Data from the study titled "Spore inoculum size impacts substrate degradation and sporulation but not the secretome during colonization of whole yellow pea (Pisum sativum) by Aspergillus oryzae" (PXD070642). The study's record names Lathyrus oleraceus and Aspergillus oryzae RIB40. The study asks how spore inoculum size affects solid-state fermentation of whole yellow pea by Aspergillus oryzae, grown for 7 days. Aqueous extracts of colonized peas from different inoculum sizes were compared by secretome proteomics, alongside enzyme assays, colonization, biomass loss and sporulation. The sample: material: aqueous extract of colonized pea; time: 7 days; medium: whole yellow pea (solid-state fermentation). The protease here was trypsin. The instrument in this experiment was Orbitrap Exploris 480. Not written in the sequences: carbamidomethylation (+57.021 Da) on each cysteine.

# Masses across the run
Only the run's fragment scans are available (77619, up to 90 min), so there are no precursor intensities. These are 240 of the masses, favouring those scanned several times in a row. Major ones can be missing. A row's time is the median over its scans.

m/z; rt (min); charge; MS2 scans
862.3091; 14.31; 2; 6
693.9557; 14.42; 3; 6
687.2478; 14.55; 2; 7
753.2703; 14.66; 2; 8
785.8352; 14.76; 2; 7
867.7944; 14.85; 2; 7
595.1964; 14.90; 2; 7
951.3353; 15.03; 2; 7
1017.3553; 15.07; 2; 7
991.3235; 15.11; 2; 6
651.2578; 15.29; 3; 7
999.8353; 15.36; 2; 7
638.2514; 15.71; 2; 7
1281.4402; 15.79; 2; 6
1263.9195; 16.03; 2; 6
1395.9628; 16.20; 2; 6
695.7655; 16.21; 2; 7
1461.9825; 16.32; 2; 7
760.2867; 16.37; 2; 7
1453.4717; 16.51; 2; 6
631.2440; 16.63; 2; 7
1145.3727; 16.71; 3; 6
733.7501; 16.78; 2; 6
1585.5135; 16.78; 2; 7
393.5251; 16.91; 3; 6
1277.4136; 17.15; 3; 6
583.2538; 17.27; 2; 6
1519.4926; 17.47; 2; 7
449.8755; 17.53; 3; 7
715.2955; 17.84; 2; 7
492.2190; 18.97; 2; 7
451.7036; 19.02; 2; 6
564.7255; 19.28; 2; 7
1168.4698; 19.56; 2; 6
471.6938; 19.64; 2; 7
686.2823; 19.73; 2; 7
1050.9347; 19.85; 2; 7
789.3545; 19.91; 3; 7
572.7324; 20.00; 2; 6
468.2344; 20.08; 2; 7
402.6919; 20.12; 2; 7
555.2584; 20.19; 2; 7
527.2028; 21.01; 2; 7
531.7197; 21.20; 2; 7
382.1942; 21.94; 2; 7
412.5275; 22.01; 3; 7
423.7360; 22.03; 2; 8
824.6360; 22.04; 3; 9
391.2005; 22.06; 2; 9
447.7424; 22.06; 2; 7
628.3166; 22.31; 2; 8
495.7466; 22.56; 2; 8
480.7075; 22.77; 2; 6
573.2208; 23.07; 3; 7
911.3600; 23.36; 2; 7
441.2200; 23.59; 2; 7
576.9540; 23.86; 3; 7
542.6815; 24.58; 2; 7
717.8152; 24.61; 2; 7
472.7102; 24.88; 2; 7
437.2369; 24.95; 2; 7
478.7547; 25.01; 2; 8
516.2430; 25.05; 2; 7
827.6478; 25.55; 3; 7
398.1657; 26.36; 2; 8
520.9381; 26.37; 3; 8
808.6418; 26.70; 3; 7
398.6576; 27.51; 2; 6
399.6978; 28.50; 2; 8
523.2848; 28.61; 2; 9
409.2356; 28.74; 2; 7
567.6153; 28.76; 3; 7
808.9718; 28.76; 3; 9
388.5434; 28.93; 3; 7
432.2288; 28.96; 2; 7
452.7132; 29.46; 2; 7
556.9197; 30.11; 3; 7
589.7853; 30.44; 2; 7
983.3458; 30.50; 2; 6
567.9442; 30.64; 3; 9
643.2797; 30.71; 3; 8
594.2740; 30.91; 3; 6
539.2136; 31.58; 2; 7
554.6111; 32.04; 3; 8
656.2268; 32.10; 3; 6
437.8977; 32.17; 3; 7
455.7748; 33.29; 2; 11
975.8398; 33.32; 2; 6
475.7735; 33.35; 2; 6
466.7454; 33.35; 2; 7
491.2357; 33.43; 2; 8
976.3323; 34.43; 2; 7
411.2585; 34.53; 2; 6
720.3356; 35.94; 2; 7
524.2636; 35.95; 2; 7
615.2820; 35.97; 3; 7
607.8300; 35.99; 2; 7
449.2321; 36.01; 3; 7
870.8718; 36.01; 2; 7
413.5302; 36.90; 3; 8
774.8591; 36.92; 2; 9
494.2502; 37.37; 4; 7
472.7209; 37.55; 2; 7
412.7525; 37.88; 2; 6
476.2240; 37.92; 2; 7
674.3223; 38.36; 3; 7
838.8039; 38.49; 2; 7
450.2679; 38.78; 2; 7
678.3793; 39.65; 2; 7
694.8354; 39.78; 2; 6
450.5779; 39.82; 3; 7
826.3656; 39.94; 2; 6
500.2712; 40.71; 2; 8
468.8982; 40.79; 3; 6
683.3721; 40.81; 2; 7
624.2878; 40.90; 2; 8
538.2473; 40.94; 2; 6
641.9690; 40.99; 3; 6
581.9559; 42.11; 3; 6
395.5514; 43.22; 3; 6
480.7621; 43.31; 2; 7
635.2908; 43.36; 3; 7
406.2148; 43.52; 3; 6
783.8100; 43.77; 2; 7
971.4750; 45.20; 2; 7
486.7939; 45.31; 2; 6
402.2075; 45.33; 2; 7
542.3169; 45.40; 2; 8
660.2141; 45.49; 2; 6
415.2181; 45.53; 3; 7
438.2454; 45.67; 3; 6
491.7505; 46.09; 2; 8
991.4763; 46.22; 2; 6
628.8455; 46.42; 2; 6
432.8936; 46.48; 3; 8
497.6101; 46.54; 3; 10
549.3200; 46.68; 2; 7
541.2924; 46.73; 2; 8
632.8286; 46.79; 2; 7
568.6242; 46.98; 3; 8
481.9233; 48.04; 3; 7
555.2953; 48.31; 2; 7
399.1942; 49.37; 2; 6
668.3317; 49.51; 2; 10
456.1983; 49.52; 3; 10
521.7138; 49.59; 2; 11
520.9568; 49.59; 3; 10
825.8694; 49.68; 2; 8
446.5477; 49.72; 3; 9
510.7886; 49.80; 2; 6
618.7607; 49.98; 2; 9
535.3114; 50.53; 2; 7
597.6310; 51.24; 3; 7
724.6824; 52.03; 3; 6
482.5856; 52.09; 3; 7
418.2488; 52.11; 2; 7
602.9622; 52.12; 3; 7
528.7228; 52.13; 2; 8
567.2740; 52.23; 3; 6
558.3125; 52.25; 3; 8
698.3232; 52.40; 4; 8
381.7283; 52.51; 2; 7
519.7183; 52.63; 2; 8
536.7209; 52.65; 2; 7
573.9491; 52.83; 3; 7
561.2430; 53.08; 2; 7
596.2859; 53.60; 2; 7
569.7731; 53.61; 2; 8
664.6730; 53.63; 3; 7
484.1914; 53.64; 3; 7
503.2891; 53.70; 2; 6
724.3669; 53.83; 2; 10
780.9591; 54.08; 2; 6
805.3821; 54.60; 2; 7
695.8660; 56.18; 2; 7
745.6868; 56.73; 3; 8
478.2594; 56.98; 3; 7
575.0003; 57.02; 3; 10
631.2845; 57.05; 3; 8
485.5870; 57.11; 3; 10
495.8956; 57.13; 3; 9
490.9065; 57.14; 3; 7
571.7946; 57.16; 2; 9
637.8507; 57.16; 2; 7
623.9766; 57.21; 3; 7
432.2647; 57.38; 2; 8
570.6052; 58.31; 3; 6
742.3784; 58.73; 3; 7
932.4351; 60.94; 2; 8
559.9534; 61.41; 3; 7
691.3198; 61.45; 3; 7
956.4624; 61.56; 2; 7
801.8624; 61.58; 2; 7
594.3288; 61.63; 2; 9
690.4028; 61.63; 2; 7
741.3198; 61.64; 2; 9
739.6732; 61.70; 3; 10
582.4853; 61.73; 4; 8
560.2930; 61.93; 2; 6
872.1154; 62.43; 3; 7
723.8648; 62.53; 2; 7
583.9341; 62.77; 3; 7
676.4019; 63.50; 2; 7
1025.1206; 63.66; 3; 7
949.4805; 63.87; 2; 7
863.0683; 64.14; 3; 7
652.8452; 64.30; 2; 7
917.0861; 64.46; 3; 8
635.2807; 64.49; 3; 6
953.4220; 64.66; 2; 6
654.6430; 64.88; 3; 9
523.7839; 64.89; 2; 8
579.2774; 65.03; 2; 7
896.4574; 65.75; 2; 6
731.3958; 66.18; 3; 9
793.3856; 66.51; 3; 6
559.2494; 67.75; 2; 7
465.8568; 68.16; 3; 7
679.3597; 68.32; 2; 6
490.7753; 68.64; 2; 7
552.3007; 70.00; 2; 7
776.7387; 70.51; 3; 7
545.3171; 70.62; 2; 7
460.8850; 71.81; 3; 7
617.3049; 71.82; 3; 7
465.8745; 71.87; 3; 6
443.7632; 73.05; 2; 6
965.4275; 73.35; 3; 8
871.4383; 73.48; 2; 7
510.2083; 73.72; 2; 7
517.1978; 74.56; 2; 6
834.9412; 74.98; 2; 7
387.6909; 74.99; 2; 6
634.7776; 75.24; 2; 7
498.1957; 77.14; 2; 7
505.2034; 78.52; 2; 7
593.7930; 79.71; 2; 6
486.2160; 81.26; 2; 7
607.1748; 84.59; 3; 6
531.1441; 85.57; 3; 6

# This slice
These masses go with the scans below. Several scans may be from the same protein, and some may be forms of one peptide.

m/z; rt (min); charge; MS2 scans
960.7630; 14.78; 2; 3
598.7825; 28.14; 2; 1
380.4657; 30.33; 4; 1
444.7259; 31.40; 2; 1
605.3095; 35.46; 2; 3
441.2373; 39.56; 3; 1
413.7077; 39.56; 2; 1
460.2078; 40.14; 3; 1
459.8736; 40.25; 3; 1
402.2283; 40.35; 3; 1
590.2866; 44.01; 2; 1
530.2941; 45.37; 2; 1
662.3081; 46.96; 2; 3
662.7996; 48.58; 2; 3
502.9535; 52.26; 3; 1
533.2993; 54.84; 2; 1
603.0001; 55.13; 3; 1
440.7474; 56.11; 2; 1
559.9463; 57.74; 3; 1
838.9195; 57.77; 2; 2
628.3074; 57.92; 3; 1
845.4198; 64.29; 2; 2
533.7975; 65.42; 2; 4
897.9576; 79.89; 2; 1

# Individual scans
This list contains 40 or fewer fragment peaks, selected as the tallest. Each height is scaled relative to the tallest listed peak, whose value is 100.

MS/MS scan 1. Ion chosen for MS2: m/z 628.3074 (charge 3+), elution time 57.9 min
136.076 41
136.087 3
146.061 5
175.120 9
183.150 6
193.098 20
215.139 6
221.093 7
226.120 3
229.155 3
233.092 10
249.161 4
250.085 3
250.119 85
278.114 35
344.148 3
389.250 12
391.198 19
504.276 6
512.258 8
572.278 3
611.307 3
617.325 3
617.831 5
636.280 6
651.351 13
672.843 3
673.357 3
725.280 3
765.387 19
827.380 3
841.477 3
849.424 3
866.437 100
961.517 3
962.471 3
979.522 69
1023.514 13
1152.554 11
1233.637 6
Peak identities: nothing assigned
Match: none found
Seems to contain ions of: NYITNFDTLR, charge 2, m/z 628.82; its peaks: y1+ 175.120, b2+ 278.114, y3+ 389.250, b3+ 391.198, y4+ 504.276, y6+ 765.387, y7+ 866.437, y8+ 979.522

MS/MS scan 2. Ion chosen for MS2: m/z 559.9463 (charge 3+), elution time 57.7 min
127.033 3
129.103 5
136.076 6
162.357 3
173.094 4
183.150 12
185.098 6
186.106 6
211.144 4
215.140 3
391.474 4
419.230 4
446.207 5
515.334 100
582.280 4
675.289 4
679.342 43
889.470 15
Peak identities:
419.230	y4+
582.280	y5+
679.342	y6+
889.470	y8+
675.289	b7+
129.103	y1-H2O+
446.207	int ITAC
136.076	Y immonium
Match: GDITACGIPIPYNASK via the M+1 peak (0.90)
From: Thioredoxin peroxidase (AO090012000676, Q2UCA3)

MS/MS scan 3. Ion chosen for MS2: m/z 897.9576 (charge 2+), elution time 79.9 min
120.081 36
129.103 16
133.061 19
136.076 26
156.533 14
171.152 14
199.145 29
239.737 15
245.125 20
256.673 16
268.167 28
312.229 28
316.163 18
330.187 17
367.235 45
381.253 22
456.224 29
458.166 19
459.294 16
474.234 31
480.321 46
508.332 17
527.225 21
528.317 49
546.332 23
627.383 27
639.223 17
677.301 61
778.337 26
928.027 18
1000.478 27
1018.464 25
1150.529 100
Peak identities:
133.061	y1+
677.301	y6+
778.337	y7+
1150.529	y11+
199.145	b2+
312.229	b3+
459.294	b4+
546.332	b5+
528.317	b5-H2O+
627.383	b6-H2O+
171.152	a2+
474.234	int PGAFT
120.081	F immonium
Match: VVLFSVPGAFTPTCSVN (0.99)
From: Thioredoxin peroxidase (AO090012000676, Q2UCA3)

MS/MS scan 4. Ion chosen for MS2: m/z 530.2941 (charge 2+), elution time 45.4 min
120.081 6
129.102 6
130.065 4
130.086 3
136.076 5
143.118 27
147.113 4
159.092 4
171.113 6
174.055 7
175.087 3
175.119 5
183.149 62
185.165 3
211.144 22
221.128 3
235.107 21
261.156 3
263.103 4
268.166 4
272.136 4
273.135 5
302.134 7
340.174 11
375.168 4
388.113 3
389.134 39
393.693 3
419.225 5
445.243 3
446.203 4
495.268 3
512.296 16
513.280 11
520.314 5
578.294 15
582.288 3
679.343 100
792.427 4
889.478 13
Peak identities:
147.113	y1+
419.225	y4+
582.288	y5+
679.343	y6+
340.174	y6++
792.427	y7+
889.478	y8+
445.243	y8++
171.113	b2+
268.166	b3+
129.102	y1-H2O+
130.086	y1-NH3+
143.118	a2+
183.149	int IP-CO
211.144	int IP
375.168	int PYN
446.203	int PYNA
136.076	Y immonium
Match: GIPIPYNASK (0.99)
From: Thioredoxin peroxidase (AO090012000676, Q2UCA3)

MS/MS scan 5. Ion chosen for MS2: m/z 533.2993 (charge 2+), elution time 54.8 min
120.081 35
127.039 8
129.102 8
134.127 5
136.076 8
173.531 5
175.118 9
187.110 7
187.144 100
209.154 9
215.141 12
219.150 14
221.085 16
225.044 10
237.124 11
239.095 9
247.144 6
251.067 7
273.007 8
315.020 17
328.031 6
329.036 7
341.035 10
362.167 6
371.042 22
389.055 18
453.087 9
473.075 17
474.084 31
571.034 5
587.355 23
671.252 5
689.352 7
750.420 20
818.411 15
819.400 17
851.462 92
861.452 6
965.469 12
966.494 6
Peak identities:
175.118	y1+
587.355	y5+
750.420	y6+
851.462	y7+
215.141	b2+
187.144	a2+
136.076	Y immonium
Match: TITYGELLR (0.75)
From: Acetyl-coenzyme A synthetase (AO090003001112, Q2UJR1), if the peptide is right

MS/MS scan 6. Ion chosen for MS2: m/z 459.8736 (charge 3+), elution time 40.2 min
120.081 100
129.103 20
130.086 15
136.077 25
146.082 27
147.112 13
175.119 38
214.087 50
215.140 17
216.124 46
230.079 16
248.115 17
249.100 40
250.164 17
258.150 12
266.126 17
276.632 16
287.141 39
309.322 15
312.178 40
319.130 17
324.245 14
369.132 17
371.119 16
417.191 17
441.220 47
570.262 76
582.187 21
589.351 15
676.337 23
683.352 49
Peak identities:
175.119	y1+
312.178	y2+
441.220	y3+
570.262	y4+
683.352	y5+
582.187	b5+
276.632	y4-H2O++
120.081	F immonium
Match: FM[Oxidation]DGDLLEEHR (0.99)
From: DNA, SC012 (AO090012000352, Q2UD23)

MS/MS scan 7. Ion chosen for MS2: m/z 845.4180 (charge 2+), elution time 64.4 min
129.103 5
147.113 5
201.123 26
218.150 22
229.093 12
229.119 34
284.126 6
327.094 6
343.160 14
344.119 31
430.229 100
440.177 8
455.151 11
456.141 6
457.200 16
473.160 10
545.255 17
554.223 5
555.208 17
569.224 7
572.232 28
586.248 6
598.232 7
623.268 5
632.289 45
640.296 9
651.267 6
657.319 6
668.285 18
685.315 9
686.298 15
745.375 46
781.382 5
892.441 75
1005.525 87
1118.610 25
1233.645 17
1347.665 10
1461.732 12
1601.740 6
Peak identities:
147.113	y1+
218.150	y2+
430.229	y4+
545.255	y5+
632.289	y6+
745.375	y7+
892.441	y8+
1005.525	y9+
1118.610	y10+
1233.645	y11+
1347.665	y12+
1461.732	y13+
229.119	b2+
343.160	b3+
457.200	b4+
572.232	b5+
685.315	b6+
129.103	y1-H2O+
440.177	b4-NH3+
554.223	b5-H2O+
555.208	b5-NH3+
668.285	b6-NH3+
781.382	b7-NH3+
201.123	a2+
657.319	a6+
229.093	int NN
284.126	int PDA
344.119	int NND
473.160	int ENND
Match: VENNDILFLSDPDAK (0.99)
From: Thioredoxin peroxidase (AO090012000676, Q2UCA3)

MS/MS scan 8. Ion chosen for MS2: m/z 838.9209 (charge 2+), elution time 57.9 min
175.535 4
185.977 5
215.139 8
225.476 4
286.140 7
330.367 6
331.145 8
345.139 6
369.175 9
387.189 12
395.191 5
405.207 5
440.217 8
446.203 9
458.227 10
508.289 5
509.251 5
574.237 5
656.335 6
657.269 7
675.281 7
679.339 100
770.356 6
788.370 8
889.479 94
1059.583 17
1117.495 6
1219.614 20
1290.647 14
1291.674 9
Relative to scan 4, this peptide measures about 617.25 Da heavier. Shared peaks include that scan's y6+ and y8+. Moved by the same mass: that scan's b2+ to 788.370 (b8+ here).
Peak identities:
679.339	y6+
889.479	y8+
1059.583	y10+
1219.614	y11+
1290.647	y12+
286.140	b3+
387.189	b4+
458.227	b5+
675.281	b7+
788.370	b8+
369.175	b4-H2O+
440.217	b5-H2O+
657.269	b7-H2O+
770.356	b8-H2O+
215.139	int IT
331.145	int CGI
446.203	int PYNA
Match: GDITACGIPIPYNASK (0.90)
From: Thioredoxin peroxidase (AO090012000676, Q2UCA3)

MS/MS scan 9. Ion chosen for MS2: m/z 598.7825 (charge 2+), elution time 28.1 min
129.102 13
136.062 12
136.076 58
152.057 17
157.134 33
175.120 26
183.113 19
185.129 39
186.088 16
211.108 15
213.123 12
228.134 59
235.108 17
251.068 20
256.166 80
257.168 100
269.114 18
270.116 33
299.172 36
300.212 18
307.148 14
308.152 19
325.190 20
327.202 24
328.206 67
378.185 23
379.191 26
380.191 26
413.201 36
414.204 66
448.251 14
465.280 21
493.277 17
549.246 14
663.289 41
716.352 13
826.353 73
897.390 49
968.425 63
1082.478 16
Peak identities:
175.120	y1+
549.246	y4+
663.289	y5+
826.353	y6+
897.390	y7+
968.425	y8+
1082.478	y9+
228.134	b2+
299.172	b3+
211.108	b2-NH3+
136.076	Y immonium
Match: LNAAYNCVDR via the M+1 peak (0.99)
From: Acetyl-coenzyme A synthetase (AO090003001112, Q2UJR1)

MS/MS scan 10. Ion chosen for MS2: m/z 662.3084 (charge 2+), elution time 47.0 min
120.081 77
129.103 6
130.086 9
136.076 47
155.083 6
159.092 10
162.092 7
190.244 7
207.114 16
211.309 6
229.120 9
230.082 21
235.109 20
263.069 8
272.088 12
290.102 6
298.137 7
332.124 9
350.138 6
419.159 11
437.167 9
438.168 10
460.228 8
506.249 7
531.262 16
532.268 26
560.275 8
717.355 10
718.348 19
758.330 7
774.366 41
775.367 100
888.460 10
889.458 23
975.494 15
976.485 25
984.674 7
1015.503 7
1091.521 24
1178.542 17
Peak identities:
460.228	y4+
531.262	y5+
717.355	y6+
774.366	y7+
235.109	b2+
350.138	b3+
437.167	b4+
332.124	b3-H2O+
419.159	b4-H2O+
207.114	a2+
272.088	int SDS-H2O
290.102	int SDS
120.081	F immonium
159.092	W immonium
Match: FSDSIGWANNGR (0.99)
From: Thioredoxin peroxidase (AO090012000676, Q2UCA3)

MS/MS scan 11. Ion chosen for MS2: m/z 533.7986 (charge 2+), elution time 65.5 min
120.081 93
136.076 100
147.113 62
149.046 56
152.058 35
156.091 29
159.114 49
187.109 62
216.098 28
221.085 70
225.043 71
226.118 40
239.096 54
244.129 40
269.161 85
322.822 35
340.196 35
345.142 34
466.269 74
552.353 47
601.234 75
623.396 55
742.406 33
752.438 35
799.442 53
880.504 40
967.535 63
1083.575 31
Peak identities:
269.161	y2+
340.196	y3+
552.353	y5+
623.396	y6+
752.438	y7+
880.504	y9+
967.535	y10+
187.109	b2+
244.129	b3+
226.118	b3-H2O+
159.114	a2+
216.098	int SGA
345.142	int SGAE
Match: VSGAEAVLAHL (0.99)
From: Thioredoxin peroxidase (AO090012000676, Q2UCA3)

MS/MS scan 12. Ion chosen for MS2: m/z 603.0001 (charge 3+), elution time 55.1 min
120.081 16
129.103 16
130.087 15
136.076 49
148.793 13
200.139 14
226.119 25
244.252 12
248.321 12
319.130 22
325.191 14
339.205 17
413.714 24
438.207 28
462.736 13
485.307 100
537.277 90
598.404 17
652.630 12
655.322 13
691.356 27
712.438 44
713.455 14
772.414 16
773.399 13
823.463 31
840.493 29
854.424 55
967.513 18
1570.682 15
Peak identities:
485.307	y4+
712.438	y6+
840.493	y7+
438.207	b4+
537.277	b5+
691.356	b7+
854.424	b8+
967.513	b9+
129.103	y1-H2O+
130.087	y1-NH3+
823.463	y7-NH3+
226.119	int PQ
339.205	int LPQ
136.076	Y immonium
Match: SVNHVPGYIQNLPQLK (0.90)
From: Thioredoxin peroxidase (AO090012000676, Q2UCA3)

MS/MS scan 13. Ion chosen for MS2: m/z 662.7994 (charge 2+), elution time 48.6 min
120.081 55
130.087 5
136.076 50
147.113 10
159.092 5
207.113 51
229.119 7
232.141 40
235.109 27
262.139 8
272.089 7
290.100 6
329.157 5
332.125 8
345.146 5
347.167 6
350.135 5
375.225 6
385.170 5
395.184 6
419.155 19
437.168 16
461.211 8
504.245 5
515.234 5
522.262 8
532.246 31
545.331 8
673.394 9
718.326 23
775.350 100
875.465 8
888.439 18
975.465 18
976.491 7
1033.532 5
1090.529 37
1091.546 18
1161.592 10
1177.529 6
Compared with scan 10, this peptide measures about 0.98 Da heavier. The peaks in common include that scan's b2+, b3+ and b4+. Moved by the same mass: scan 10's y4+ to 461.211, y5+ to 532.246, y6+ to 718.326, y7+ to 775.350.
Peak identities:
232.141	y2+
347.167	y3+
461.211	y4+
532.246	y5+
718.326	y6+
775.350	y7+
888.439	y8+
975.465	y9+
1177.529	y11+
235.109	b2+
350.135	b3+
437.168	b4+
329.157	y3-H2O+
332.125	b3-H2O+
419.155	b4-H2O+
207.113	a2+
272.089	int SDS-H2O
290.100	int SDS
120.081	F immonium
159.092	W immonium
Match: FSDSIGWANN[Deamidated]GR (0.98)
From: Thioredoxin peroxidase (AO090012000676, Q2UCA3)

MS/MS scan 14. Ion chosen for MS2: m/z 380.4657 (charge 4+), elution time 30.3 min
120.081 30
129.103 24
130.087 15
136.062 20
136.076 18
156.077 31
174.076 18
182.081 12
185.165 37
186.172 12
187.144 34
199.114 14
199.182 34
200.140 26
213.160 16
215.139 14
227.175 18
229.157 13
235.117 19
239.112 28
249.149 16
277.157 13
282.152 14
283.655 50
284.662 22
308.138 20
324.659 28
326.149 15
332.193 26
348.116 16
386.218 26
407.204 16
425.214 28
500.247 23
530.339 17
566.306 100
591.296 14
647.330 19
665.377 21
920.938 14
Peak identities:
332.193	y3+
566.306	y5+
283.655	y5++
665.377	y6+
239.112	b2+
326.149	b3+
425.214	b4+
129.103	y1-H2O+
130.087	y1-NH3+
200.140	y2-H2O+
308.138	b3-H2O+
407.204	b4-H2O+
Match: THSVTTIIVPHNAK via the M+1 peak (0.90)
From: DNA, SC012 (AO090012000352, Q2UD23)

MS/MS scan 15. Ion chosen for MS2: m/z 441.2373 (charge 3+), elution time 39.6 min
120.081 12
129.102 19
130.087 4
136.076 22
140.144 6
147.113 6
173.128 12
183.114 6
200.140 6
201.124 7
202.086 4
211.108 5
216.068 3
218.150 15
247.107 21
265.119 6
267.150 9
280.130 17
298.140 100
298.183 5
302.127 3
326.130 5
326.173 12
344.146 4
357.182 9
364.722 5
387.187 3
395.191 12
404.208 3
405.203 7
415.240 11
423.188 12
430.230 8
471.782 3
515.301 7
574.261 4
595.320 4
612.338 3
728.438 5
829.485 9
Peak identities:
147.113	y1+
218.150	y2+
430.230	y4+
728.438	y7+
364.722	y7++
829.485	y8+
415.240	y8++
471.782	y9++
515.301	y10++
129.102	y1-H2O+
130.087	y1-NH3+
200.140	y2-H2O+
201.124	y2-NH3+
265.119	a2+
136.076	Y immonium
Match: EYSLTGLKPDAK (0.99)
From: DNA, SC012 (AO090012000352, Q2UD23)

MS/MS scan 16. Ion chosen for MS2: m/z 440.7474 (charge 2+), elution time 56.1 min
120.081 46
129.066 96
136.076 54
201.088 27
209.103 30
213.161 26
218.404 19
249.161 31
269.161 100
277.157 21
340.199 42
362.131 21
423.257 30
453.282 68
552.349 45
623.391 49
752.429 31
Relative to scan 11, this peptide measures about 186.10 Da lighter. Recurring here: that scan's y2+, y3+, y5+, y6+ and y7+.
Peak identities:
269.161	y2+
340.199	y3+
453.282	y4+
552.349	y5+
623.391	y6+
752.429	y7+
129.066	b2+
201.088	int AE
209.103	int AH
213.161	int VL
Match: GAEAVLAHL (0.99)
From: Thioredoxin peroxidase (AO090012000676, Q2UCA3)

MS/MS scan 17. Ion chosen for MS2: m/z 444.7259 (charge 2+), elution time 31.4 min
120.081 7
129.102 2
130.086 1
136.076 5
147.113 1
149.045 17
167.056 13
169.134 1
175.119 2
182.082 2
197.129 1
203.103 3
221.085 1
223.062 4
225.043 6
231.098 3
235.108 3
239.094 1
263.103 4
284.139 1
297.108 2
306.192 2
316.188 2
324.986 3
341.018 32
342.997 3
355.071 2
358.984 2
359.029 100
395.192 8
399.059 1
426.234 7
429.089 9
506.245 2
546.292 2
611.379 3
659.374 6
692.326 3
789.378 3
Peak identities:
147.113	y1+
506.245	y4+
692.326	y5+
789.378	y6+
395.192	y6++
197.129	b2+
129.102	y1-H2O+
130.086	y1-NH3+
169.134	a2+
Match: VPWTEEK (0.70)
From: Thioredoxin peroxidase (AO090012000676, Q2UCA3), if the peptide is right

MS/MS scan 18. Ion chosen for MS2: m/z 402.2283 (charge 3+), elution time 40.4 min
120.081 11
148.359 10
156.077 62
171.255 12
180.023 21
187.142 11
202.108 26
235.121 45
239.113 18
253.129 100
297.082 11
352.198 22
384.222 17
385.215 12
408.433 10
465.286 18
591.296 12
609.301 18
Peak identities:
156.077	y1+
253.129	y2+
352.198	y3+
465.286	y4+
239.113	b2+
235.121	y2-H2O+
609.301	b6-H2O+
Match: THSVTTIIVPH (0.99)
From: DNA, SC012 (AO090012000352, Q2UD23)

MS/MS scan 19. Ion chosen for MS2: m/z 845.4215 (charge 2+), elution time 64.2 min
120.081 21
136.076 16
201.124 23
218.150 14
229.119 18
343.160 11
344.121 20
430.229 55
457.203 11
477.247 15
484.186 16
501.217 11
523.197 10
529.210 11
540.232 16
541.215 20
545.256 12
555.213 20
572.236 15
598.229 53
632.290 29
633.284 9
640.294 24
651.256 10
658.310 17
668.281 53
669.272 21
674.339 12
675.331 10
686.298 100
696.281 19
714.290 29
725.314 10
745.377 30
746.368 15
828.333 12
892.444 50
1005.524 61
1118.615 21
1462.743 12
The same precursor as scan 7 and at about the same time. Shared peaks include that scan's y2+, y4+, y5+, y6+, y7+, y8+, y9+ and y10+.
Peak identities:
218.150	y2+
430.229	y4+
545.256	y5+
632.290	y6+
745.377	y7+
892.444	y8+
1005.524	y9+
1118.615	y10+
674.339	y12++
229.119	b2+
343.160	b3+
457.203	b4+
572.236	b5+
555.213	b5-NH3+
668.281	b6-NH3+
201.124	a2+
344.121	int NND
120.081	F immonium
Match: VENNDILFLSDPDAK (0.99)
From: Thioredoxin peroxidase (AO090012000676, Q2UCA3)

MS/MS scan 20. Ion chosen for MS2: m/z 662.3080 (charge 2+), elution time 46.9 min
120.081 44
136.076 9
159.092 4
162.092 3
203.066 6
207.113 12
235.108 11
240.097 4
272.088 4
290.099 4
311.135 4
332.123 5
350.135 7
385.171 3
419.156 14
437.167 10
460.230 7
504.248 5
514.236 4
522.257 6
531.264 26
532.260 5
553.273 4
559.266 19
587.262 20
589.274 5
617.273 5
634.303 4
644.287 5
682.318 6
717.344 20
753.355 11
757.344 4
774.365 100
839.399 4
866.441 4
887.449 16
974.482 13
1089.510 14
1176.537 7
Same precursor as scan 10 and at about the same time. The peaks in common include scan 10's b2+, b3+, b4+, y4+, y5+, y6+ and y7+.
Peak identities:
460.230	y4+
531.264	y5+
717.344	y6+
774.365	y7+
887.449	y8+
974.482	y9+
1089.510	y10+
1176.537	y11+
235.108	b2+
350.135	b3+
437.167	b4+
514.236	y5-NH3+
757.344	y7-NH3+
332.123	b3-H2O+
419.156	b4-H2O+
207.113	a2+
203.066	int SD
272.088	int SDS-H2O
290.099	int SDS
120.081	F immonium
159.092	W immonium
Match: FSDSIGWANNGR (0.99)
From: Thioredoxin peroxidase (AO090012000676, Q2UCA3)

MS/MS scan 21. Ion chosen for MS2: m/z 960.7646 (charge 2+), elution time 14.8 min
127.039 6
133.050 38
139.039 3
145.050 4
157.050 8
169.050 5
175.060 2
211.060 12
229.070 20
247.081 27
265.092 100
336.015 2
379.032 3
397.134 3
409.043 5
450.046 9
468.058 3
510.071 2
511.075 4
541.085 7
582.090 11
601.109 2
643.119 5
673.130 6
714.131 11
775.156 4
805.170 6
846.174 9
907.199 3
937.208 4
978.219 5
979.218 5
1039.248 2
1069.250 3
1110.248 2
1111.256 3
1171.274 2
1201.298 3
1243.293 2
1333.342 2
Peak identities: nothing assigned
Match: unidentified

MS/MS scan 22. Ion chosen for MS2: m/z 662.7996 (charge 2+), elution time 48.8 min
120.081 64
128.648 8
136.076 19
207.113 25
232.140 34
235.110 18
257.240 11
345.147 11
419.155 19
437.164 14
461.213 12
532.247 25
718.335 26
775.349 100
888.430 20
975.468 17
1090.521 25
Same precursor as scan 13 and at about the same time. Recurring here: that scan's b4+, y2+, y4+, y5+, y6+, y7+, y8+ and y9+.
Peak identities:
232.140	y2+
461.213	y4+
532.247	y5+
718.335	y6+
775.349	y7+
888.430	y8+
975.468	y9+
235.110	b2+
437.164	b4+
419.155	b4-H2O+
207.113	a2+
120.081	F immonium
Match: FSDSIGWANN[Deamidated]GR (0.95)
From: Thioredoxin peroxidase (AO090012000676, Q2UCA3)

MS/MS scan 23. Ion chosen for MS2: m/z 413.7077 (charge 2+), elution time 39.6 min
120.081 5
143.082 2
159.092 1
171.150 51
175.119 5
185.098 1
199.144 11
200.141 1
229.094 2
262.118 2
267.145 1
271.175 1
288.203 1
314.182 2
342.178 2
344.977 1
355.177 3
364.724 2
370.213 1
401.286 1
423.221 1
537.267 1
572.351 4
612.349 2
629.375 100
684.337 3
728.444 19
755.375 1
Peak identities:
423.221	y3+
537.267	y4+
684.337	y5+
755.375	y6+
143.082	b2+
120.081	F immonium
Match: AAFNFEK (0.90)
From: DNA, SC012 (AO090012000352, Q2UD23)
Apparently also in the isolation window: VVGGNLLR, charge 2, m/z 414.26; its peaks: y1+ 175.119, b2+ 199.144, y2+ 288.203, y3+ 401.286, y5+ 572.351, y6+ 629.375, y7+ 728.444

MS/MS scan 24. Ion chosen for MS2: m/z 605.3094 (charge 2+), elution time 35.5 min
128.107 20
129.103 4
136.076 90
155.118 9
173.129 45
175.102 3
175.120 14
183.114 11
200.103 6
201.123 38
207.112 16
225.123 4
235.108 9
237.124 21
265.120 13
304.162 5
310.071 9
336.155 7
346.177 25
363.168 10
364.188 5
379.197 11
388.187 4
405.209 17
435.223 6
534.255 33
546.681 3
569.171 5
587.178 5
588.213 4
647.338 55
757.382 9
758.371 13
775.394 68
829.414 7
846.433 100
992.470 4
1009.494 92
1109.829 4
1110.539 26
Peak identities:
175.120	y1+
304.162	y2+
405.209	y3+
534.255	y4+
647.338	y5+
775.394	y6+
846.433	y7+
1009.494	y8+
1110.539	y9+
201.123	b2+
364.188	b3+
435.223	b4+
388.187	y3-NH3+
757.382	y6-H2O+
758.371	y6-NH3+
379.197	y6-H2O++
829.414	y7-NH3+
992.470	y8-NH3+
183.114	b2-H2O+
346.177	b3-H2O+
173.129	a2+
200.103	int AQ
207.112	int YA-CO
235.108	int YA
237.124	int TY-CO
265.120	int TY
336.155	int TYA
363.168	int YAQ
136.076	Y immonium
Match: VTYAQIETER (0.99)
From: Thioredoxin peroxidase (AO090012000676, Q2UCA3)

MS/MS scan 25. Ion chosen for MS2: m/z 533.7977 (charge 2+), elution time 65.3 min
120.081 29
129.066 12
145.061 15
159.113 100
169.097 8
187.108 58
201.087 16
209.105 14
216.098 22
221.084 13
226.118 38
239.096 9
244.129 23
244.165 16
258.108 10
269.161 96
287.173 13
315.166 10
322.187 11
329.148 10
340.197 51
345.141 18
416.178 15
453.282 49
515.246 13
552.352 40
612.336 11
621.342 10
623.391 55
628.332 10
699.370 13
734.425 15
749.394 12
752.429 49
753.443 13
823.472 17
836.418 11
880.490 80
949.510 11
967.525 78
The same precursor as scan 11 and at about the same time. The peaks in common include scan 11's b3+, y2+, y3+, y5+, y6+, y7+, y9+ and y10+.
Peak identities:
269.161	y2+
340.197	y3+
453.282	y4+
552.352	y5+
623.391	y6+
752.429	y7+
823.472	y8+
880.490	y9+
967.525	y10+
187.108	b2+
244.129	b3+
315.166	b4+
515.246	b6+
322.187	y3-H2O+
734.425	y7-H2O+
949.510	y10-H2O+
169.097	b2-H2O+
226.118	b3-H2O+
159.113	a2+
287.173	a4+
129.066	int GA
145.061	int SG
201.087	int AE
209.105	int AH
216.098	int SGA
258.108	int GAE
329.148	int GAEA
345.141	int SGAE
Match: VSGAEAVLAHL (0.99)
From: Thioredoxin peroxidase (AO090012000676, Q2UCA3)

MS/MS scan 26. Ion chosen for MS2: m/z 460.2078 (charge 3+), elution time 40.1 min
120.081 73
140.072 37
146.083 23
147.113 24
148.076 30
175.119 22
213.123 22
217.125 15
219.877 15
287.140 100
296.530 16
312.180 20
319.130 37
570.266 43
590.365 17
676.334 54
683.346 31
Peak identities:
175.119	y1+
312.180	y2+
570.266	y4+
683.346	y5+
120.081	F immonium
Match: FM[Oxidation]DGDLLEEHR via the M+1 peak (0.85)
From: DNA, SC012 (AO090012000352, Q2UD23)

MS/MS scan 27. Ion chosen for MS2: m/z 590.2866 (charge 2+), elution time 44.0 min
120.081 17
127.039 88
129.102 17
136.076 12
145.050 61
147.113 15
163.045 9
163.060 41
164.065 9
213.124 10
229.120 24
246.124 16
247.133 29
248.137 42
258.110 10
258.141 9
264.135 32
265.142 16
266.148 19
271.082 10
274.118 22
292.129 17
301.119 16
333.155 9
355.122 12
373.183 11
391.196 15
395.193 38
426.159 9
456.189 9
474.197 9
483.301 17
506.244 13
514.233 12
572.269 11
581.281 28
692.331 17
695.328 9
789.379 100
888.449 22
Peak identities:
147.113	y1+
506.244	y4+
692.331	y5+
789.379	y6+
395.193	y6++
888.449	y7+
292.129	b2+
391.196	b3+
129.102	y1-H2O+
258.141	y2-H2O+
274.118	b2-H2O+
373.183	b3-H2O+
264.135	a2+
581.281	p-H2O++
514.233	int PWTE
136.076	Y immonium
Match: QYVPWTEEK (0.99)
From: Thioredoxin peroxidase (AO090012000676, Q2UCA3)

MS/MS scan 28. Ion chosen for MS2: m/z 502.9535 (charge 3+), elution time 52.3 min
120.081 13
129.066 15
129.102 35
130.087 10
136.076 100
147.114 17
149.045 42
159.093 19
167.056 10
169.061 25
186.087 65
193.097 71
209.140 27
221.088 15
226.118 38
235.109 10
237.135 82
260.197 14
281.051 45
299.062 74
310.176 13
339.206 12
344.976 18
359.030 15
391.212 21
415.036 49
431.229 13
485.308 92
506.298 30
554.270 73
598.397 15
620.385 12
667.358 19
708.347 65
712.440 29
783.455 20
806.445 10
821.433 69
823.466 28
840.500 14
Relative to scan 12, the neutral mass is about 300.14 Da lighter. Recurring here: that scan's y4+, y6+ and y7+. Shifted by that mass: scan 12's b5+ to 237.135 (b2+ here), b7+ to 391.212 (b4+ here), b9+ to 667.358 (b6+ here).
Peak identities:
147.114	y1+
260.197	y2+
485.308	y4+
598.397	y5+
712.440	y6+
840.500	y7+
237.135	b2+
391.212	b4+
554.270	b5+
667.358	b6+
129.102	y1-H2O+
130.087	y1-NH3+
823.466	y7-NH3+
209.140	a2+
226.118	int PQ
339.206	int LPQ
431.229	int PGYI
136.076	Y immonium
Match: HVPGYIQNLPQLK (0.99)
From: Thioredoxin peroxidase (AO090012000676, Q2UCA3)

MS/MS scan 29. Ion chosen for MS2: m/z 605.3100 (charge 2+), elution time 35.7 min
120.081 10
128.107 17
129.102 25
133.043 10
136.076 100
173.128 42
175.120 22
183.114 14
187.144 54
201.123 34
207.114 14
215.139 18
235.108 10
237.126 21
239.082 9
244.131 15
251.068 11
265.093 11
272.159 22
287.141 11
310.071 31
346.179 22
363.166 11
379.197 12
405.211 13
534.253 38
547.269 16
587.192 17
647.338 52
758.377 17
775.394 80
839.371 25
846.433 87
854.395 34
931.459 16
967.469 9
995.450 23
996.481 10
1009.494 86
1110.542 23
The same precursor as scan 24 and at about the same time. The peaks in common include scan 24's y1+, y3+, y4+, y5+, y6+, y7+, y8+ and y9+.
Peak identities:
175.120	y1+
405.211	y3+
534.253	y4+
647.338	y5+
775.394	y6+
846.433	y7+
1009.494	y8+
1110.542	y9+
201.123	b2+
287.141	y2-NH3+
758.377	y6-NH3+
379.197	y6-H2O++
547.269	y9-NH3++
183.114	b2-H2O+
346.179	b3-H2O+
173.128	a2+
207.114	int YA-CO
235.108	int YA
363.166	int YAQ
136.076	Y immonium
Match: VTYAQIETER (0.99)
From: Thioredoxin peroxidase (AO090012000676, Q2UCA3)

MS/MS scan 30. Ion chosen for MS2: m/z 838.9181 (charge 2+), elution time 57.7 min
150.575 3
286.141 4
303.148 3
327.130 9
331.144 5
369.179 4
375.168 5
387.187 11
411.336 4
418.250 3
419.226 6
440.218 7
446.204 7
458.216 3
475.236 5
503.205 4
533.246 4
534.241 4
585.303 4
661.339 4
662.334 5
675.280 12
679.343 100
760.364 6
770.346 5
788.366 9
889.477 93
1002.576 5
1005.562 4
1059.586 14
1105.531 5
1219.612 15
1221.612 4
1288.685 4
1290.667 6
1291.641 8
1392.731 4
Same precursor as scan 8 and at about the same time. The peaks in common include scan 8's b5+, b7+, b8+, y6+, y8+, y10+, y11+ and y12+.
Peak identities:
419.226	y4+
679.343	y6+
889.477	y8+
1002.576	y9+
1059.586	y10+
1219.612	y11+
1290.667	y12+
286.141	b3+
387.187	b4+
458.216	b5+
675.280	b7+
788.366	b8+
661.339	y6-H2O+
369.179	b4-H2O+
440.218	b5-H2O+
770.346	b8-H2O+
760.364	a8+
331.144	int CGI
375.168	int PYN
446.204	int PYNA
585.303	int PIPYN
Match: GDITACGIPIPYNASK (0.99)
From: Thioredoxin peroxidase (AO090012000676, Q2UCA3)

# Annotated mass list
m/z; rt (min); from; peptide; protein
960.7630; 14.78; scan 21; unlabelled; -
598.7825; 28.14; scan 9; LNAAYNCVDR via the M+1 peak; Acetyl-coenzyme A synthetase (Q2UJR1)
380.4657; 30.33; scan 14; THSVTTIIVPHNAK via the M+1 peak; DNA, SC012 (Q2UD23)
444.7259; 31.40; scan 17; VPWTEEK (uncertain); Thioredoxin peroxidase (Q2UCA3), if the peptide is right
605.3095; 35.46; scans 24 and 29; VTYAQIETER; Thioredoxin peroxidase (Q2UCA3)
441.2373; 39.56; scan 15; EYSLTGLKPDAK; DNA, SC012 (Q2UD23)
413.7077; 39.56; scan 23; AAFNFEK; DNA, SC012 (Q2UD23)
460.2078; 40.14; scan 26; FM[Oxidation]DGDLLEEHR via the M+1 peak; DNA, SC012 (Q2UD23)
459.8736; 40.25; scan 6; FM[Oxidation]DGDLLEEHR; DNA, SC012 (Q2UD23)
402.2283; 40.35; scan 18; THSVTTIIVPH; DNA, SC012 (Q2UD23)
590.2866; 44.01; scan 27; QYVPWTEEK; Thioredoxin peroxidase (Q2UCA3)
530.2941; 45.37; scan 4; GIPIPYNASK; Thioredoxin peroxidase (Q2UCA3)
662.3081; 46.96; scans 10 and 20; FSDSIGWANNGR; Thioredoxin peroxidase (Q2UCA3)
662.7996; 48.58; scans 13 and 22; FSDSIGWANN[Deamidated]GR; Thioredoxin peroxidase (Q2UCA3)
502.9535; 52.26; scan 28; HVPGYIQNLPQLK; Thioredoxin peroxidase (Q2UCA3)
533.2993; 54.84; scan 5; TITYGELLR (uncertain); Acetyl-coenzyme A synthetase (Q2UJR1), if the peptide is right
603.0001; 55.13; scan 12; SVNHVPGYIQNLPQLK; Thioredoxin peroxidase (Q2UCA3)
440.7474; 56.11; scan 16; GAEAVLAHL; Thioredoxin peroxidase (Q2UCA3)
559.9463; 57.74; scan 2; GDITACGIPIPYNASK via the M+1 peak; Thioredoxin peroxidase (Q2UCA3)
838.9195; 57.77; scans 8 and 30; GDITACGIPIPYNASK; Thioredoxin peroxidase (Q2UCA3)
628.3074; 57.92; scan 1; unlabelled; -
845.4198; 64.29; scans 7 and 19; VENNDILFLSDPDAK; Thioredoxin peroxidase (Q2UCA3)
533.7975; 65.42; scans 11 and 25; VSGAEAVLAHL; Thioredoxin peroxidase (Q2UCA3)
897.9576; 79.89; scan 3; VVLFSVPGAFTPTCSVN; Thioredoxin peroxidase (Q2UCA3)

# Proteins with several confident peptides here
- Scans 2, 3, 4, 7, 8, 10, 11, 12, 13, 16, 19, 20, 22, 24, 25, 27, 28, 29 and 30: 11 peptides of Thioredoxin peroxidase (AO090012000676, Q2UCA3). These scans cover residues 16-40, 47-76, 103-129, 142-151 and 156-166 of its 166 residues. Scan 17 may belong here too.
- Scans 6, 14, 15, 18, 23 and 26: 5 peptides of DNA, SC012 (AO090012000352, Q2UD23). These scans cover residues 87-100, 182-200 and 275-285 of its 447 residues.